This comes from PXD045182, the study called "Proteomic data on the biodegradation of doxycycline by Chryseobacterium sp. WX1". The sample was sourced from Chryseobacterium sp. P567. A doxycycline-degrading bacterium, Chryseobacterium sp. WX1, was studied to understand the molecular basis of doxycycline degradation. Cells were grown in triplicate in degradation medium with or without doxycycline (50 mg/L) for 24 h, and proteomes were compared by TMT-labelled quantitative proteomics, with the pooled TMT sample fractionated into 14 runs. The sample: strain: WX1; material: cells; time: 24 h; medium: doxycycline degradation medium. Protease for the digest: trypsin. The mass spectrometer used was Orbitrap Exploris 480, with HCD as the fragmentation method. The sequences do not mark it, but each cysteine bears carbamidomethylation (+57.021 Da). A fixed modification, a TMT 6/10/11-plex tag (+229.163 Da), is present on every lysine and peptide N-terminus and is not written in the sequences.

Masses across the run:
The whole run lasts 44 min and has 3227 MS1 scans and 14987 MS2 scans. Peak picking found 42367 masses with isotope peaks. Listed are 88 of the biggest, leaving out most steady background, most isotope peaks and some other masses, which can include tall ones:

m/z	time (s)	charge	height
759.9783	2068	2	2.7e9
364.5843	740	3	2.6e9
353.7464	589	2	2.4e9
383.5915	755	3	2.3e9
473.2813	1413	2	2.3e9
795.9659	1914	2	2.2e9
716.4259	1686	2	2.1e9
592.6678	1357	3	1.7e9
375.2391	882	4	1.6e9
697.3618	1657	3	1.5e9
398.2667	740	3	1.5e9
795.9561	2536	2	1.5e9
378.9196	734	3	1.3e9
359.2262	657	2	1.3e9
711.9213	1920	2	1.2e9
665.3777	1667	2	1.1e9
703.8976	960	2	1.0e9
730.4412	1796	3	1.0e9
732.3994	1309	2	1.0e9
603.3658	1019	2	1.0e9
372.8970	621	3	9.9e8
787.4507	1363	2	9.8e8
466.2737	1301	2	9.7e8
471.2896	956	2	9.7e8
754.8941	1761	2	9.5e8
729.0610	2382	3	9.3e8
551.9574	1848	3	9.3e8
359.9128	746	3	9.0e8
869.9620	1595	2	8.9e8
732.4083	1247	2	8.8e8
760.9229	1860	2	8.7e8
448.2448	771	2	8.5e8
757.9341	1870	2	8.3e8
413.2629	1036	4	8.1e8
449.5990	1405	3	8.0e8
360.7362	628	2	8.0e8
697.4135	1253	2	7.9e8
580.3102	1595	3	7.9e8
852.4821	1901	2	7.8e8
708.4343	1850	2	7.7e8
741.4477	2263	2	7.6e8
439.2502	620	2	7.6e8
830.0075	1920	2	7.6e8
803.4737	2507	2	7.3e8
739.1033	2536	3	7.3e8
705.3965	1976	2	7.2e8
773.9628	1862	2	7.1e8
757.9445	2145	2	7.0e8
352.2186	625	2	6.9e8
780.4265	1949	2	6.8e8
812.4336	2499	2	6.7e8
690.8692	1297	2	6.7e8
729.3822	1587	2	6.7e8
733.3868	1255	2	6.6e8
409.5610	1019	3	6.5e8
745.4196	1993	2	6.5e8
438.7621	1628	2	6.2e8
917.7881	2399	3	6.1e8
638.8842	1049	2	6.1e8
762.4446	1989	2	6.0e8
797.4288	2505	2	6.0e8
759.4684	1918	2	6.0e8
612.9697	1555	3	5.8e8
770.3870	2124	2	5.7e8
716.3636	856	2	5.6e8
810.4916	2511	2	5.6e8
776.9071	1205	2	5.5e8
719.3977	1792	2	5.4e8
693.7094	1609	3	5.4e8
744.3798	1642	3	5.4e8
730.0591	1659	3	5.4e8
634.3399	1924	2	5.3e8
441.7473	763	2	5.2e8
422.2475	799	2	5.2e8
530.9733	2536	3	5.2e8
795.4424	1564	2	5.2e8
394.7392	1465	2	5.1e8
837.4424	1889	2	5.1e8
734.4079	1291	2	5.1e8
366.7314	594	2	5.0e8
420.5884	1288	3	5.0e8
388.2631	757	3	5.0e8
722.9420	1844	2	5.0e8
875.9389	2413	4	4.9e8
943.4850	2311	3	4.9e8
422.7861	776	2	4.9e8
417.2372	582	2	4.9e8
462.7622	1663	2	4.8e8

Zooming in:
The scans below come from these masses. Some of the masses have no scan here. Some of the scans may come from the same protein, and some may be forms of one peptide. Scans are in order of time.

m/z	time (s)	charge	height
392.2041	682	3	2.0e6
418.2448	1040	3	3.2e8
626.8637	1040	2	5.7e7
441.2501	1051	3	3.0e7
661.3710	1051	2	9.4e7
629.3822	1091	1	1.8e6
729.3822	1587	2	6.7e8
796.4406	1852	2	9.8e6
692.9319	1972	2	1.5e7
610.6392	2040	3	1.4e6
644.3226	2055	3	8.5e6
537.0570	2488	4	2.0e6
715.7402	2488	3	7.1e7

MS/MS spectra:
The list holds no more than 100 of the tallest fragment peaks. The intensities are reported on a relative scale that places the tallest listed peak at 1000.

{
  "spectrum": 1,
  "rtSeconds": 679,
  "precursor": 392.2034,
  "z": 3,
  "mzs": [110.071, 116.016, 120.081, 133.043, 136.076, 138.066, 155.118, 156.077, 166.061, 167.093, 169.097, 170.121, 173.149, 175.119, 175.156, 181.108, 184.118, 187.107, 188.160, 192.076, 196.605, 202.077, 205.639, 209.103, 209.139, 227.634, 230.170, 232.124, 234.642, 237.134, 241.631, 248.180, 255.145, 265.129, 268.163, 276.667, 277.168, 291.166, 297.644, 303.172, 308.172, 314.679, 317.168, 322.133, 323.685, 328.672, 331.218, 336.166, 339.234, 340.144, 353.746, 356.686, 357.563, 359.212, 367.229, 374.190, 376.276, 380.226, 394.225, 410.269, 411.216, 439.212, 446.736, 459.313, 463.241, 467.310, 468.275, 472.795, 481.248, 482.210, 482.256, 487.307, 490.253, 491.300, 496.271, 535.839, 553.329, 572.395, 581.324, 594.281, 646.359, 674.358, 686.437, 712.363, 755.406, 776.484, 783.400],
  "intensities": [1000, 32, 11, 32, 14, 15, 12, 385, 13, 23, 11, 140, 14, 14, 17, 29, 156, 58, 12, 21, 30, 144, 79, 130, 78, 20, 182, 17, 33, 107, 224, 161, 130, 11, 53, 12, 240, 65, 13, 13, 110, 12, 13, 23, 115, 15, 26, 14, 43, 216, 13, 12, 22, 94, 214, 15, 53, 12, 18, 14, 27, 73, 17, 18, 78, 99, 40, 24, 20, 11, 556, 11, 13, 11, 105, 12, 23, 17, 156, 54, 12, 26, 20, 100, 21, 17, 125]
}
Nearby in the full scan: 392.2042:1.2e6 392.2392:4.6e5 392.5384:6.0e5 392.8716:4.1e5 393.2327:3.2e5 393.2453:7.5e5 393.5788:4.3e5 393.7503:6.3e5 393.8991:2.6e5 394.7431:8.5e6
Fragment ions: H immonium (110.071) | y(1)-H2O (138.066) | y(1) (156.077) | internal-AH-CO (181.108) | b(1)^2+ (184.118) | y(3)^2+ (196.605) | internal-AH (209.103) | tag ion (230.170) | y(4)^2+ (232.124) | y(2)-H2O (237.134) | b(2)^2+ (241.631) | y(2) (255.145) | b(3)^2+ (291.166) | y(5)^2+ (297.644) | internal-AHV (308.172) | a(1) (339.234) | internal-MAH (340.144) | b(4)^2+ (356.686) | b(1) (367.229) | y(3)-H2O (374.190) | internal-VMAH (439.212) | y(4) (463.241) | b(2) (482.256) | a(3) (553.329) | b(3) (581.324) | y(5) (594.281) | b(4) (712.363) | a(5) (755.406) | b(5) (783.400)
ID: HDVMAHVH
How sure: 0.99
From: Adenylosuccinate lyase (EU348_03110, A0A411DIM8, Chryseobacterium indologenes)

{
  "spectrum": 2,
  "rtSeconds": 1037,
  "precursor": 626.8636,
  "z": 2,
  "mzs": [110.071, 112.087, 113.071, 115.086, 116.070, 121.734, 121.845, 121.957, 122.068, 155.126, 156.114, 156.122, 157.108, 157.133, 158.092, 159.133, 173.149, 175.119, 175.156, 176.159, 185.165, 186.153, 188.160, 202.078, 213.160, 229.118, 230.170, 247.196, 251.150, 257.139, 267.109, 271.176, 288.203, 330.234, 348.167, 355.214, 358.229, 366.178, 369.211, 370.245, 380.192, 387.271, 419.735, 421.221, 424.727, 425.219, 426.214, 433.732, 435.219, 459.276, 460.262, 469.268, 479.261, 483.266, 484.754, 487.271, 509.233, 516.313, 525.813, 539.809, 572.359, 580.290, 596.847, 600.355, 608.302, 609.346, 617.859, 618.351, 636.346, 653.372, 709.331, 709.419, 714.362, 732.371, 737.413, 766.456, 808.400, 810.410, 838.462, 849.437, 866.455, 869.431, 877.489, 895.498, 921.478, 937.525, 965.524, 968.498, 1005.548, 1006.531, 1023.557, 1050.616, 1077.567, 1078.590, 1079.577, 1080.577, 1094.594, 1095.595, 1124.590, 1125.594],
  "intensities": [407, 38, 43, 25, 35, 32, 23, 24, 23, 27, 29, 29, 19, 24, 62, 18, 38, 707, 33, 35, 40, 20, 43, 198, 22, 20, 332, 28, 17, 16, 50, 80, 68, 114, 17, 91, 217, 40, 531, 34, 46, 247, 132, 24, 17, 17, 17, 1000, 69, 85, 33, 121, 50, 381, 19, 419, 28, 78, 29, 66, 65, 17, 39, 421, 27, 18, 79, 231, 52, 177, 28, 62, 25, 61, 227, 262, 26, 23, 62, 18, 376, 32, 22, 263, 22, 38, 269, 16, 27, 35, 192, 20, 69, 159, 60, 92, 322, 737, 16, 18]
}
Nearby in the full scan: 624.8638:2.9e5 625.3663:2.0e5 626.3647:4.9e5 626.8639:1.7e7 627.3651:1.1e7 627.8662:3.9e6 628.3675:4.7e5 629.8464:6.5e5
Fragment ions: H immonium (110.071) | R-NH3 immonium (112.087) | y(1)-H2O (157.108) | y(1)-NH3 (158.092) | y(1) (175.119) | internal-VI-CO (185.165) | internal-VI (213.160) | internal-EV (229.118) | tag ion (230.170) | internal-IH (251.150) | internal-HE (267.109) | y(2)-NH3 (271.176) | y(2) (288.203) | a(1) (330.234) | internal-HEV-H2O (348.167) | b(1) (358.229) | internal-HEV (366.178) | b(4)^2+ (369.211) | y(3)-NH3 (370.245) | internal-EIH (380.192) | y(3) (387.271) | b(5)-H2O^2+ (424.727) | b(5)-NH3^2+ (425.219) | b(5)^2+ (433.732) | a(2) (459.276) | internal-IHEV (479.261) | b(6)^2+ (483.266) | b(2) (487.271) | internal-EIHE (509.233) | y(4) (516.313) | b(7)^2+ (539.809) | a(3) (572.359) | b(3) (600.355) | parent-H2O^2+ (617.859) | parent-NH3^2+ (618.351) | y(5)-NH3 (636.346) | y(5) (653.372) | a(4) (709.419) | b(4) (737.413) | y(6) (766.456) | a(5) (838.462) | b(5)-NH3 (849.437) | b(5) (866.455) | y(7)-H2O (877.489) | y(7) (895.498) | a(6) (937.525) | b(6) (965.524)
ID: QEIHEVIR
How sure: 0.99
From: Adenylosuccinate lyase (EU348_03110, A0A411DIM8, Chryseobacterium indologenes)

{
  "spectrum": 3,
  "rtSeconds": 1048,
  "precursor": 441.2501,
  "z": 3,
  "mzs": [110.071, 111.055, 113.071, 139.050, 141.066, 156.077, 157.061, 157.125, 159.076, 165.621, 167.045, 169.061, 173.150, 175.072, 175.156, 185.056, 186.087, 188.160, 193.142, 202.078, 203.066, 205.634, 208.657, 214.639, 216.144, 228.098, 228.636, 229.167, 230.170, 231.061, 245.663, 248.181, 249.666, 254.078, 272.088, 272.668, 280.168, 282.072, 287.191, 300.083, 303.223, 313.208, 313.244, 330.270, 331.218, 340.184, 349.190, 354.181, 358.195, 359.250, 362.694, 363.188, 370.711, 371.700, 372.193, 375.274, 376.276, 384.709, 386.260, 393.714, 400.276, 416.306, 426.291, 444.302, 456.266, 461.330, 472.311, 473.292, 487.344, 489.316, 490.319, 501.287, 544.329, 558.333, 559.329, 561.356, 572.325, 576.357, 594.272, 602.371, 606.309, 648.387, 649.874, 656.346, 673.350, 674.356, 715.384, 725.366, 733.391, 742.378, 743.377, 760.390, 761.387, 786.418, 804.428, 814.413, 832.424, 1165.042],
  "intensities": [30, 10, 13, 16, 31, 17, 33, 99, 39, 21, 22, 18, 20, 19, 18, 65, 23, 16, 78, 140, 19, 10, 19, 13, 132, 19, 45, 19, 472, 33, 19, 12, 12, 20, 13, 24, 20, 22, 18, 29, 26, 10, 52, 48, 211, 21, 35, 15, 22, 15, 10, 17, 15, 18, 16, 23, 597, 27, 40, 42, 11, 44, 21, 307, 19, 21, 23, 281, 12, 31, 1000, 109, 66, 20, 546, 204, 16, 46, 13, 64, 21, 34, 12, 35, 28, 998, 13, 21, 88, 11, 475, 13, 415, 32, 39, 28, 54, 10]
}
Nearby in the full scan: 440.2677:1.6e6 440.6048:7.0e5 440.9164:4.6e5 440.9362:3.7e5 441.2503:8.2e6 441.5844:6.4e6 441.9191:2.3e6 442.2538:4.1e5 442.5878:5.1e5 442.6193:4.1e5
Fragment ions: internal-SA-H2O (141.066) | internal-SA (159.076) | internal-DS-CO (175.072) | internal-DS-H2O (185.056) | internal-AN (186.087) | internal-DS (203.066) | tag ion (230.170) | internal-DD (231.061) | y(2)^2+ (245.663) | y(3)-NH3^2+ (272.668) | a(1) (303.223) | b(1) (331.218) | y(1)-NH3 (359.250) | y(1) (376.276) | a(2) (416.306) | b(2)-H2O (426.291) | b(2) (444.302) | y(2)-H2O (472.311) | y(2)-NH3 (473.292) | y(2) (490.319) | y(3)-NH3 (544.329) | b(3) (559.329) | y(3) (561.356) | y(4) (648.387) | b(4)-H2O (656.346) | b(4) (674.356) | a(5) (733.391) | b(5)-H2O (743.377) | b(5) (761.387) | a(6) (804.428) | b(6)-H2O (814.413) | b(6) (832.424)
ID: TLDDSANK
How sure: 0.99
From: Adenylosuccinate lyase (EU348_03110, A0A411DIM8, Chryseobacterium indologenes)

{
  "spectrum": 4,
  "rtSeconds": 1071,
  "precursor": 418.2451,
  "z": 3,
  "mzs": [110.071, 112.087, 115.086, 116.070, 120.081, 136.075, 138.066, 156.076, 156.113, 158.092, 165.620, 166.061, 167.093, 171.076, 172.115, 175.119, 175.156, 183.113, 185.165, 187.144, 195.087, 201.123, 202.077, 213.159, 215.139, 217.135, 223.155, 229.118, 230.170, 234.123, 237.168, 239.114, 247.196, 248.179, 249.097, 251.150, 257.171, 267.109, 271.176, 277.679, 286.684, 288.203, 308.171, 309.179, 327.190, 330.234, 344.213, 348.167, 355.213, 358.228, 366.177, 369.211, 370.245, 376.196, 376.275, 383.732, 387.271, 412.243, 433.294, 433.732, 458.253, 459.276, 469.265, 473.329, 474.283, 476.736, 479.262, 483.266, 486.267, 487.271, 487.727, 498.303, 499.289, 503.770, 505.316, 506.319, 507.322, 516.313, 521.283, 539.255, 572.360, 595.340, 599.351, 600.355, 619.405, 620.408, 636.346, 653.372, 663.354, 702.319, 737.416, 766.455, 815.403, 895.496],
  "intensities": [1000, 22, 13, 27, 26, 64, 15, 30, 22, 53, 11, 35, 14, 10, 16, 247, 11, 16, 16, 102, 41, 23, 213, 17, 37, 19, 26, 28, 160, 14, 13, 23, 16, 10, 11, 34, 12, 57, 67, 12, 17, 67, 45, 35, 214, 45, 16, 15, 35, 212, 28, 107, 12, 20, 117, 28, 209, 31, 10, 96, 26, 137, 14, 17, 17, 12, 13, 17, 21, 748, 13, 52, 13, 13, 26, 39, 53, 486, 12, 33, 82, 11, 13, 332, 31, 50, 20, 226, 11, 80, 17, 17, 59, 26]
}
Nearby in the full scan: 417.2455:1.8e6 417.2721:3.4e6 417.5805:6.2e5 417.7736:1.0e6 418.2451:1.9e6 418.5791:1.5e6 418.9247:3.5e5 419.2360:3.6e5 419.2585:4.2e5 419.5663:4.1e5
The same neutral mass as scan 2, at another charge. The peaks in common include scan 2's b(6)^2+, y(1), y(2), y(3), y(4), y(5), y(6) and y(7).
Fragment ions: H immonium (110.071) | R-NH3 immonium (112.087) | y(1)-NH3 (158.092) | y(1) (175.119) | internal-VI-CO (185.165) | internal-EV-CO (201.123) | internal-VI (213.159) | internal-IH-CO (223.155) | internal-EV (229.118) | tag ion (230.170) | internal-HE-CO (239.114) | internal-HE-H2O (249.097) | internal-IH (251.150) | internal-HE (267.109) | y(2)-NH3 (271.176) | y(2) (288.203) | y(5)^2+ (327.190) | a(1) (330.234) | internal-HEV-H2O (348.167) | b(1) (358.228) | internal-HEV (366.177) | b(4)^2+ (369.211) | y(3)-NH3 (370.245) | y(6)^2+ (383.732) | y(3) (387.271) | parent-H2O^3+ (412.243) | b(5)^2+ (433.732) | a(2) (459.276) | b(2)-H2O (469.265) | internal-IHEV (479.262) | b(6)^2+ (483.266) | b(2) (487.271) | y(4)-H2O (498.303) | y(4)-NH3 (499.289) | y(4) (516.313) | a(3) (572.360) | b(3) (600.355) | y(5)-NH3 (636.346) | y(5) (653.372) | b(4) (737.416) | y(6) (766.455) | y(7) (895.496)
ID: QEIHEVIR
How sure: 0.99
From: Adenylosuccinate lyase (EU348_03110, A0A411DIM8, Chryseobacterium indologenes)

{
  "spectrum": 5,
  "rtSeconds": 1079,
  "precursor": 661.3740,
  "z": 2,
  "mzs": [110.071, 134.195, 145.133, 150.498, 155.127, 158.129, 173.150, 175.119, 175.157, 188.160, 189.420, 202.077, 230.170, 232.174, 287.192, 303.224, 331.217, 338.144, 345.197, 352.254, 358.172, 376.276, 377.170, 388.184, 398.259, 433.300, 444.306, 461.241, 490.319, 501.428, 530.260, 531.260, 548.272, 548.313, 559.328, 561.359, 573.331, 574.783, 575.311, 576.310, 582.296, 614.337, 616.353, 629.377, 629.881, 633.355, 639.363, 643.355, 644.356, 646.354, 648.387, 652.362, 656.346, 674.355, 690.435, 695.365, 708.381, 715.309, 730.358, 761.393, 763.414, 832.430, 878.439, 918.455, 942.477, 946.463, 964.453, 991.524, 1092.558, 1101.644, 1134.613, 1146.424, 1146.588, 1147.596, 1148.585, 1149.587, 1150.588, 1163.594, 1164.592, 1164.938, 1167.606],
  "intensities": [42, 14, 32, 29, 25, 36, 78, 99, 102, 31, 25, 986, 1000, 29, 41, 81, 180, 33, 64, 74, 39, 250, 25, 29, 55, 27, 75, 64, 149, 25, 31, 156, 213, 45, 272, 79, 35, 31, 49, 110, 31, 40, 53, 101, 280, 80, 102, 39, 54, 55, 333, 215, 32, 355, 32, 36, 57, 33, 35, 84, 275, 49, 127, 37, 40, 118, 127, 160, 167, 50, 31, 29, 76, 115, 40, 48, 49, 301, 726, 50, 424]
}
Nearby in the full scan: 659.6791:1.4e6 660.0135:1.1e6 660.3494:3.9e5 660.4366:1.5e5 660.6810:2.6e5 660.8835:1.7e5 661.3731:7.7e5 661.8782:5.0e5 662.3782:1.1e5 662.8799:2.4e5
The same neutral mass as scan 3, at another charge. The peaks in common include scan 3's b(3), b(4), b(5), b(6), y(1), y(2), y(3) and y(4).
Fragment ions: tag ion (230.170) | a(1) (303.224) | b(1) (331.217) | y(1) (376.276) | b(2) (444.306) | y(2) (490.319) | b(3) (559.328) | y(3) (561.359) | y(4) (648.387) | parent-H2O^2+ (652.362) | b(4)-H2O (656.346) | b(4) (674.355) | b(5) (761.393) | y(5) (763.414) | b(6) (832.430) | y(6) (878.439) | b(7) (946.463) | y(7) (991.524)
ID: TLDDSANK
How sure: 0.99
From: Adenylosuccinate lyase (EU348_03110, A0A411DIM8, Chryseobacterium indologenes)

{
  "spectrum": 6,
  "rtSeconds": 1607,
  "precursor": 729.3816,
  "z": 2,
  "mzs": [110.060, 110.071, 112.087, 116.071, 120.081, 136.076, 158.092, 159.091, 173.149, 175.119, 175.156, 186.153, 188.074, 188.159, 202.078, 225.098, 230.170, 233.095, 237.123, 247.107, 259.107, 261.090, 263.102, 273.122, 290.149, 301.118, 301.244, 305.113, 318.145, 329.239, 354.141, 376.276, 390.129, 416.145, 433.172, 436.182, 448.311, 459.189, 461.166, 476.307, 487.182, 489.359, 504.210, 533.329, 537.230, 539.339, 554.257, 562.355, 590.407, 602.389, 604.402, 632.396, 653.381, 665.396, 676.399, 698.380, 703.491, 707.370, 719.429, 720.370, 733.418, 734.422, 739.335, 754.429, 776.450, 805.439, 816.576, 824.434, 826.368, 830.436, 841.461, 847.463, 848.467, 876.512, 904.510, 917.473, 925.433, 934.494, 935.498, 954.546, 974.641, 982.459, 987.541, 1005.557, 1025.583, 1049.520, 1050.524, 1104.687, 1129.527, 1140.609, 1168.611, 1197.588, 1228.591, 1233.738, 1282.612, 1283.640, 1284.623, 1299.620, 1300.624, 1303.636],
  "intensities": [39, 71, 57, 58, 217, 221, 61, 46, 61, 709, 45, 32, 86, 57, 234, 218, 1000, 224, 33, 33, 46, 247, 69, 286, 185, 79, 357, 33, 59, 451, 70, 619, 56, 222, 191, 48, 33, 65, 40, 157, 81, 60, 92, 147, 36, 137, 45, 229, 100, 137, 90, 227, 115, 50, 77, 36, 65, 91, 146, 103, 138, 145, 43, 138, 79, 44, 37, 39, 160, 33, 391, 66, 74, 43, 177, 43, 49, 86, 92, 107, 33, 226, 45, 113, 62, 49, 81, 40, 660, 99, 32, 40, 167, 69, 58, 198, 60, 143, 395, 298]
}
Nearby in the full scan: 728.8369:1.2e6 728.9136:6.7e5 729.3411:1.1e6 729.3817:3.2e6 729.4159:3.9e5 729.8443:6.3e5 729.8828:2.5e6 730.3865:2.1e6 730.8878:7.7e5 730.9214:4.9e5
Fragment ions: R-NH3 immonium (112.087) | F immonium (120.081) | Y immonium (136.076) | y(1)-NH3 (158.092) | y(1) (175.119) | tag ion (230.170) | y(2)-NH3 (273.122) | y(2) (290.149) | a(1) (301.244) | b(1) (329.239) | y(3)-NH3 (436.182) | a(2) (448.311) | b(2) (476.307) | b(3) (533.329) | y(4)-NH3 (537.230) | y(4) (554.257) | a(4) (604.402) | b(4) (632.396) | b(5) (719.429) | parent-H2O^2+ (720.370) | y(6) (739.335) | b(6) (776.450) | y(7) (826.368) | a(7) (876.512) | b(7) (904.510) | y(8) (925.433) | y(9) (982.459) | b(8)-H2O (987.541) | b(8) (1005.557) | y(10) (1129.527) | b(9) (1168.611) | b(10) (1283.640)
ID: VFGVSGQTYDR
How sure: 0.99
From: Adenylosuccinate lyase (EU348_03110, A0A411DIM8, Chryseobacterium indologenes)

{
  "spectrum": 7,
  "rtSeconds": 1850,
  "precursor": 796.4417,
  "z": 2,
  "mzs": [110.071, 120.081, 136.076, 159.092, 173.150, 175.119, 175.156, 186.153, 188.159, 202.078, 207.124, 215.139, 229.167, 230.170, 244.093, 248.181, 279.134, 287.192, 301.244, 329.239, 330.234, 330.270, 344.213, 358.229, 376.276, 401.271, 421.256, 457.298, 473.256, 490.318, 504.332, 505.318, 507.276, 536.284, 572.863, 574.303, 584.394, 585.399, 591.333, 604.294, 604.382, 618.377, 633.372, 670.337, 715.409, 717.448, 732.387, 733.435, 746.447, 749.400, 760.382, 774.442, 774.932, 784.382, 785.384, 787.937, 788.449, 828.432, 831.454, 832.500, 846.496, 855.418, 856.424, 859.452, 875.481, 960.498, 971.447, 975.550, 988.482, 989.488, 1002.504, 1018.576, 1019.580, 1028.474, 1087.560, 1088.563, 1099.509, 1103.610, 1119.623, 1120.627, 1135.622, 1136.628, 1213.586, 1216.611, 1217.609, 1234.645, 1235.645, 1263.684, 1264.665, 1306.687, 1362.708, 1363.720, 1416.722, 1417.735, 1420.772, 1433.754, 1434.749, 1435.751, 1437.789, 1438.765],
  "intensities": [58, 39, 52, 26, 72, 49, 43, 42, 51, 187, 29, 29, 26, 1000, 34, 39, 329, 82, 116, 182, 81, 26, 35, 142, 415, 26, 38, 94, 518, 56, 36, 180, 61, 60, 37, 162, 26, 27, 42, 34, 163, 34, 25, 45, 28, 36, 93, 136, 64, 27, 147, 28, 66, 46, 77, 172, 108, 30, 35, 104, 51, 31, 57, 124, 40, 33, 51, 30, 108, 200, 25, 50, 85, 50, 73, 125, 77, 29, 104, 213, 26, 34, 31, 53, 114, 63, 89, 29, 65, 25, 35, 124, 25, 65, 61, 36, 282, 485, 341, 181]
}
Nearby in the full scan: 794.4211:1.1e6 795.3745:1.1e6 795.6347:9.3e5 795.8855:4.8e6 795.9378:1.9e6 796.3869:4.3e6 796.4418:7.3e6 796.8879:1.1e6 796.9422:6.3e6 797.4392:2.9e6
Fragment ions: W immonium (159.092) | tag ion (230.170) | b(1) (287.192) | a(2) (330.234) | b(2) (358.229) | y(1) (376.276) | b(3) (473.256) | y(2) (505.318) | b(4) (574.303) | y(3) (604.382) | a(5) (732.387) | y(4) (733.435) | b(5) (760.382) | a(6) (831.454) | y(5) (832.500) | b(6) (859.452) | y(6) (1018.576) | b(8) (1087.560) | y(7) (1119.623) | b(9) (1216.611) | y(8) (1234.645) | y(8) iso1 (1235.645)
ID: GADTWVEVEK
How sure: 0.99
From: tRNA (guanosine(18)-2'-O)-methyltransferase (trmH, A0A411DU30, Chryseobacterium indologenes)

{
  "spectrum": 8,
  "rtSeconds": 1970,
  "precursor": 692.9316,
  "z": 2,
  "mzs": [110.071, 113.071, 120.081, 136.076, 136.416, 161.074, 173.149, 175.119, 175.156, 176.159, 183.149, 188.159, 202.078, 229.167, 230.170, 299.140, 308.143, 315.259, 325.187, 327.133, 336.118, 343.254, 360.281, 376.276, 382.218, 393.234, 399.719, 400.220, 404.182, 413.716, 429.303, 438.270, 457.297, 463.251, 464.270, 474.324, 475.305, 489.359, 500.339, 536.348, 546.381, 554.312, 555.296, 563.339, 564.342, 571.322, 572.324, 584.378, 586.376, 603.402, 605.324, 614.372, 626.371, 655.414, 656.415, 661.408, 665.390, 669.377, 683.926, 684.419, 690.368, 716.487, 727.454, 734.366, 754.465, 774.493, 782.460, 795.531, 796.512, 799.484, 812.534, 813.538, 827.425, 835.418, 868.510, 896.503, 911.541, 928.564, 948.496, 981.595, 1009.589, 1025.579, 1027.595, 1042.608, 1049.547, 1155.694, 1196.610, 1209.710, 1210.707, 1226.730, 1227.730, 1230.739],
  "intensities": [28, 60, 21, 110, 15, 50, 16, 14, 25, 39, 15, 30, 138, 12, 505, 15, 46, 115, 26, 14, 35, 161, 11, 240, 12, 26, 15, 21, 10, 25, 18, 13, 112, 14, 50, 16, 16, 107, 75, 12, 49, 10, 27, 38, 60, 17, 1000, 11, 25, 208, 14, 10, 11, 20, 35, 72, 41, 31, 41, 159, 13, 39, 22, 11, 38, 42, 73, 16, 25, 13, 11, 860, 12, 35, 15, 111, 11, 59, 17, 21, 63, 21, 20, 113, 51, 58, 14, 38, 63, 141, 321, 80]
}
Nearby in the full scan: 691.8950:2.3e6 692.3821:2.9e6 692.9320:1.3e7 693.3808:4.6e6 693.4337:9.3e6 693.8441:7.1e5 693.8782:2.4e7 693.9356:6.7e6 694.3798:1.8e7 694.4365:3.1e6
Fragment ions: tag ion (230.170) | a(1) (315.259) | internal-PIN (325.187) | b(1) (343.254) | y(1) (376.276) | a(2) (429.303) | internal-PINL (438.270) | b(2) (457.297) | y(2) (489.359) | b(3)-H2O (554.312) | b(3)-NH3 (555.296) | b(3) (572.324) | y(3)-NH3 (586.376) | y(3) (603.402) | b(4) (669.377) | parent-H2O^2+ (683.926) | parent-NH3^2+ (684.419) | y(4) (716.487) | a(5) (754.465) | b(5) (782.460) | y(5)-NH3 (796.512) | y(5) (813.538) | a(6) (868.510) | b(6) (896.503) | y(6)-NH3 (911.541) | y(6) (928.564) | a(7) (981.595) | b(7) (1009.589) | y(7)-NH3 (1025.579) | y(7) (1042.608)
ID: LNDPINLK
How sure: 0.95
From: T9SS type B sorting domain-containing protein (EU348_17525, A0A411DR91, Chryseobacterium indologenes)

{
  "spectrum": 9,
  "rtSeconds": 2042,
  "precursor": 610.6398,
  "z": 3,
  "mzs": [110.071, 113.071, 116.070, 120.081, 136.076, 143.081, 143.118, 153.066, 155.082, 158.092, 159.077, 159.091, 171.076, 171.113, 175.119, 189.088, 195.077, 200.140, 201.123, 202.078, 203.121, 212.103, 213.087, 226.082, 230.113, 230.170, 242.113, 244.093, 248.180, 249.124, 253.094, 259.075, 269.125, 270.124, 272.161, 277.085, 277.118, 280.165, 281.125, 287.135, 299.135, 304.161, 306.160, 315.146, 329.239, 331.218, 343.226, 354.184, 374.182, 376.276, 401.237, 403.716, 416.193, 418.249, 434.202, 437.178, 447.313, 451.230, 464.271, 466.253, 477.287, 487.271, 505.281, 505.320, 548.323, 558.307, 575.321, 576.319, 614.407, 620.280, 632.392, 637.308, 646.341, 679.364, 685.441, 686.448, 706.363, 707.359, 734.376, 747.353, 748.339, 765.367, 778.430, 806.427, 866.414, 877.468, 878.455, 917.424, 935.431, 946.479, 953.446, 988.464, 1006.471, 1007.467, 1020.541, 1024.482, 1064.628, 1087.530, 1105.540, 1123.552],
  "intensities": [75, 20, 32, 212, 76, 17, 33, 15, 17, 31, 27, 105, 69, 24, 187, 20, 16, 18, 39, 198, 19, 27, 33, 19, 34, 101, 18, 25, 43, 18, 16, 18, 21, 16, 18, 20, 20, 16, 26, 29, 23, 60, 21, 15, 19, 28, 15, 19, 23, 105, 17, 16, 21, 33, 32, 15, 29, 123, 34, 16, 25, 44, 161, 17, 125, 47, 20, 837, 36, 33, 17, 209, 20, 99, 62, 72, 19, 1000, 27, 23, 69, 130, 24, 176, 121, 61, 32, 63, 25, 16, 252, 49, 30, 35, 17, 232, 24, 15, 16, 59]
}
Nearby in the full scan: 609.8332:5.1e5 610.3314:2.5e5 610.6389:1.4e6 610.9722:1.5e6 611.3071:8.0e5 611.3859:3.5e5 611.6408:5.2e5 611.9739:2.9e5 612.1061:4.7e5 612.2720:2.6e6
Fragment ions: F immonium (120.081) | internal-VA-CO (143.118) | y(1)-NH3 (158.092) | internal-SA (159.077) | W immonium (159.091) | internal-ST-H2O (171.076) | internal-VA (171.113) | y(1) (175.119) | internal-ST (189.088) | internal-TQ-H2O (212.103) | internal-TQ (230.113) | tag ion (230.170) | internal-FE-CO (249.124) | internal-FE (277.118) | y(2)-NH3 (287.135) | y(2) (304.161) | internal-QW (315.146) | b(1) (331.218) | y(5)-H2O^2+ (374.182) | internal-TQW (416.193) | b(2) (418.249) | y(3)-NH3 (434.202) | y(3) (451.230) | a(3) (477.287) | b(3)-H2O (487.271) | b(3) (505.281) | a(4) (548.323) | b(4)-H2O (558.307) | b(4) (576.319) | y(4)-NH3 (620.280) | y(4) (637.308) | a(5) (679.364) | b(5) (707.359) | y(5)-H2O (747.353) | y(5)-NH3 (748.339) | y(5) (765.367) | a(6) (778.430) | b(6) (806.427) | y(6) (866.414) | b(7) (877.468) | y(7)-H2O (935.431) | b(8)-H2O (946.479) | y(7) (953.446) | y(8)-H2O (1006.471) | y(8)-H2O iso1 (1007.467) | y(8) (1024.482) | y(9)-H2O (1105.540) | y(9) (1123.552)
ID: TSSAMVASTQWFER
How sure: 0.99
From: Adenylosuccinate lyase (EU348_03110, A0A411DIM8, Chryseobacterium indologenes)

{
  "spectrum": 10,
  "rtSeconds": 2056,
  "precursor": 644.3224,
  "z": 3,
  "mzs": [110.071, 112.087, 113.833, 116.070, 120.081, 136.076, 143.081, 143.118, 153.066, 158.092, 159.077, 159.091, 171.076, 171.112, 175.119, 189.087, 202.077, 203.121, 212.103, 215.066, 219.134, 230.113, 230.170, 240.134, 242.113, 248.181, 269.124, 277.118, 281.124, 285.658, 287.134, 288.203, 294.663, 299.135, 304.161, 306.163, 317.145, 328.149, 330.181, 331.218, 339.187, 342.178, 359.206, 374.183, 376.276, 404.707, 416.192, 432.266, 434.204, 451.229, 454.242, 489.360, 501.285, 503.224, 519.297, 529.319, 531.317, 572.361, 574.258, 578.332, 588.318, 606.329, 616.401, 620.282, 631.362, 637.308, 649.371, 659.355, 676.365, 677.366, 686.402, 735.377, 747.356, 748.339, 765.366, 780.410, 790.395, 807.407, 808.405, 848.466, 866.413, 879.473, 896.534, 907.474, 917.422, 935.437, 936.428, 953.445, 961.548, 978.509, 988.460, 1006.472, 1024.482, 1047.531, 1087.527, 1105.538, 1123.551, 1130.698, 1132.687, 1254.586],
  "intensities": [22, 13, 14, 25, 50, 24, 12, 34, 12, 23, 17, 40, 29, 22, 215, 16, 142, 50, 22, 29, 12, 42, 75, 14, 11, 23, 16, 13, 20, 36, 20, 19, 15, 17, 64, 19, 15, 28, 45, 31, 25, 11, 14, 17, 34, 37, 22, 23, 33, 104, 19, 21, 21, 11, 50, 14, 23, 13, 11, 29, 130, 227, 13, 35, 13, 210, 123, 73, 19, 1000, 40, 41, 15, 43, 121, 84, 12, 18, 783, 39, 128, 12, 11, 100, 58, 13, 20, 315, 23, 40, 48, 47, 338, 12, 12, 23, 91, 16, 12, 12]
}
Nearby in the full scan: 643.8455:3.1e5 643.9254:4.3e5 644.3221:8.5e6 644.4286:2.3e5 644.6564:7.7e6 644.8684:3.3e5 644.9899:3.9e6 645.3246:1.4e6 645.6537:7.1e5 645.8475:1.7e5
Against scan 9, this peptide measures about 101.05 Da heavier. Recurring here: scan 9's y(2), y(3), y(4), y(5), y(6), y(7), y(8) and y(9). Shifted by that mass: scan 9's b(2) to 519.297 (b(3) here), b(3) to 606.329 (b(4) here), b(4) to 677.366 (b(5) here), b(5) to 808.405 (b(6) here), b(6) to 907.474 (b(7) here).
Fragment ions: R-NH3 immonium (112.087) | F immonium (120.081) | internal-VA-CO (143.118) | y(1)-NH3 (158.092) | internal-SA (159.077) | W immonium (159.091) | internal-TS-H2O (171.076) | internal-VA (171.112) | y(1) (175.119) | internal-TS (189.087) | internal-TQ-H2O (212.103) | internal-TQ (230.113) | tag ion (230.170) | internal-FE (277.118) | y(2)-NH3 (287.134) | internal-STQ-H2O (299.135) | y(2) (304.161) | internal-STQ (317.145) | b(1) (331.218) | y(5)-H2O^2+ (374.183) | internal-TQW (416.192) | b(2) (432.266) | y(3)-NH3 (434.204) | y(3) (451.229) | b(3)-H2O (501.285) | internal-STQW (503.224) | b(3) (519.297) | a(4) (578.332) | b(4)-H2O (588.318) | b(4) (606.329) | y(4)-NH3 (620.282) | y(4) (637.308) | a(5) (649.371) | b(5)-H2O (659.355) | b(5) (677.366) | y(5)-H2O (747.356) | y(5)-NH3 (748.339) | y(5) (765.366) | a(6) (780.410) | b(6)-H2O (790.395) | b(6) (808.405) | y(6) (866.413) | a(7) (879.473) | b(7) (907.474) | y(7)-H2O (935.437) | y(7) (953.445) | b(8) (978.509) | y(8)-H2O (1006.472) | y(8) (1024.482) | b(9)-H2O (1047.531) | y(9)-H2O (1105.538) | y(9) (1123.551) | y(10) (1254.586)
ID: TTSSAMVASTQWFER
How sure: 0.99
From: Adenylosuccinate lyase (EU348_03110, A0A411DIM8, Chryseobacterium indologenes)

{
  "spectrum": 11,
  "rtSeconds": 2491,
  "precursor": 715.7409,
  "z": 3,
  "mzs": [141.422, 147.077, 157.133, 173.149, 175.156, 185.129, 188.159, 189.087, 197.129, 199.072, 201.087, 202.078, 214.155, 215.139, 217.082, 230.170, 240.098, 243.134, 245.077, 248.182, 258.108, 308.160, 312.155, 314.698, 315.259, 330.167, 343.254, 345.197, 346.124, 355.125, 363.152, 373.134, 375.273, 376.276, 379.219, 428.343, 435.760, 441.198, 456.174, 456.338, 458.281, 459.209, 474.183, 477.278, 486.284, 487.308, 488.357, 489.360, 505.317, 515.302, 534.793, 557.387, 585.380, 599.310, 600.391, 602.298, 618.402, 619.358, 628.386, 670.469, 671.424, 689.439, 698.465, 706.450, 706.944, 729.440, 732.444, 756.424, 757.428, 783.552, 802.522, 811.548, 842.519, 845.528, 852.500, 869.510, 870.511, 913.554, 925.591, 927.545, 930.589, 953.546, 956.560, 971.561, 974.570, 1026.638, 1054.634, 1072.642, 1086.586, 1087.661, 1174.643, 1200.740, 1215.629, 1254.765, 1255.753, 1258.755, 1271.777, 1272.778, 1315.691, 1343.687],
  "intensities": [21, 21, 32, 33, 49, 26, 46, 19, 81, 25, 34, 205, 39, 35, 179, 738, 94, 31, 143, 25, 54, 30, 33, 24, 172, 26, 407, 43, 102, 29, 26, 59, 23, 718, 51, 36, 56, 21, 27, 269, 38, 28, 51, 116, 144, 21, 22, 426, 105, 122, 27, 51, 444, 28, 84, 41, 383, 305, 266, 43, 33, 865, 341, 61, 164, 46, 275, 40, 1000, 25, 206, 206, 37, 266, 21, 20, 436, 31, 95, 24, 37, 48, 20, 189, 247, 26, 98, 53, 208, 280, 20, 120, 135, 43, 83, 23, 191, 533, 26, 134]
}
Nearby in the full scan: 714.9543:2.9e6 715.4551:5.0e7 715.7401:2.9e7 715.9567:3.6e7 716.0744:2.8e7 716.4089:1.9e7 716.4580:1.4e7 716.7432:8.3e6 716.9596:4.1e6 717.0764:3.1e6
Fragment ions: internal-IA-CO (157.133) | internal-IA (185.129) | internal-TD-CO (189.087) | internal-IT-H2O (197.129) | internal-TD-H2O (199.072) | internal-AE (201.087) | internal-IT (215.139) | internal-TD (217.082) | tag ion (230.170) | internal-EQ-H2O (240.098) | internal-LE (243.134) | internal-DE (245.077) | internal-EQ (258.108) | internal-ITD-H2O (312.155) | internal-ITD (330.167) | b(1) (345.197) | internal-TDE (346.124) | internal-DEQ-H2O (355.125) | internal-DEQ (373.134) | y(1) (376.276) | b(2) (458.281) | internal-EITD (459.209) | internal-TDEQ (474.183) | a(3) (487.308) | y(2) (489.360) | b(3) (515.302) | y(3)-H2O (600.391) | y(3) (618.402) | b(4) (628.386) | y(4)-H2O (671.424) | y(4) (689.439) | b(5) (757.428) | y(5) (802.522) | a(6) (842.519) | b(6)-H2O (852.500) | b(6) (870.511) | y(6)-NH3 (913.554) | y(6) (930.589) | b(7)-H2O (953.546) | b(7) (971.561) | b(8) (1086.586) | y(8) (1174.643) | b(9) (1215.629) | a(10) (1315.691) | b(10) (1343.687)
ID: DLGLEITDEQIAELK
How sure: 0.99
From: Adenylosuccinate lyase (EU348_03110, A0A411DIM8, Chryseobacterium indologenes)

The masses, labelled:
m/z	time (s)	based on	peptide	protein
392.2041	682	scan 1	HDVMAHVH	Adenylosuccinate lyase (A0A411DIM8)
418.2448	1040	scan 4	QEIHEVIR	Adenylosuccinate lyase (A0A411DIM8)
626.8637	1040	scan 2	QEIHEVIR	Adenylosuccinate lyase (A0A411DIM8)
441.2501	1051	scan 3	TLDDSANK	Adenylosuccinate lyase (A0A411DIM8)
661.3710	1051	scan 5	TLDDSANK	Adenylosuccinate lyase (A0A411DIM8)
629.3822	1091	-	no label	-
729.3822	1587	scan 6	VFGVSGQTYDR	Adenylosuccinate lyase (A0A411DIM8)
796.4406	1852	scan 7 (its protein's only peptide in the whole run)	GADTWVEVEK	trmH (rests on one peptide)
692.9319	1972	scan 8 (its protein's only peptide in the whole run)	LNDPINLK	T9SS type B sorting domain-containing protein (A0A411DR91) (rests on one peptide)
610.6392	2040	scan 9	TSSAMVASTQWFER	Adenylosuccinate lyase (A0A411DIM8)
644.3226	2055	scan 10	TTSSAMVASTQWFER	Adenylosuccinate lyase (A0A411DIM8)
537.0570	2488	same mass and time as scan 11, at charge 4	DLGLEITDEQIAELK	Adenylosuccinate lyase (A0A411DIM8)
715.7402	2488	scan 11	DLGLEITDEQIAELK	Adenylosuccinate lyase (A0A411DIM8)

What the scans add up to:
- Scans 1, 2, 3, 4, 5, 6, 9, 10 and 11: 7 peptides of Adenylosuccinate lyase (EU348_03110, A0A411DIM8, Chryseobacterium indologenes). These scans cover residues 43-57, 77-84, 226-236, 306-328 and 388-395 of its 475 residues.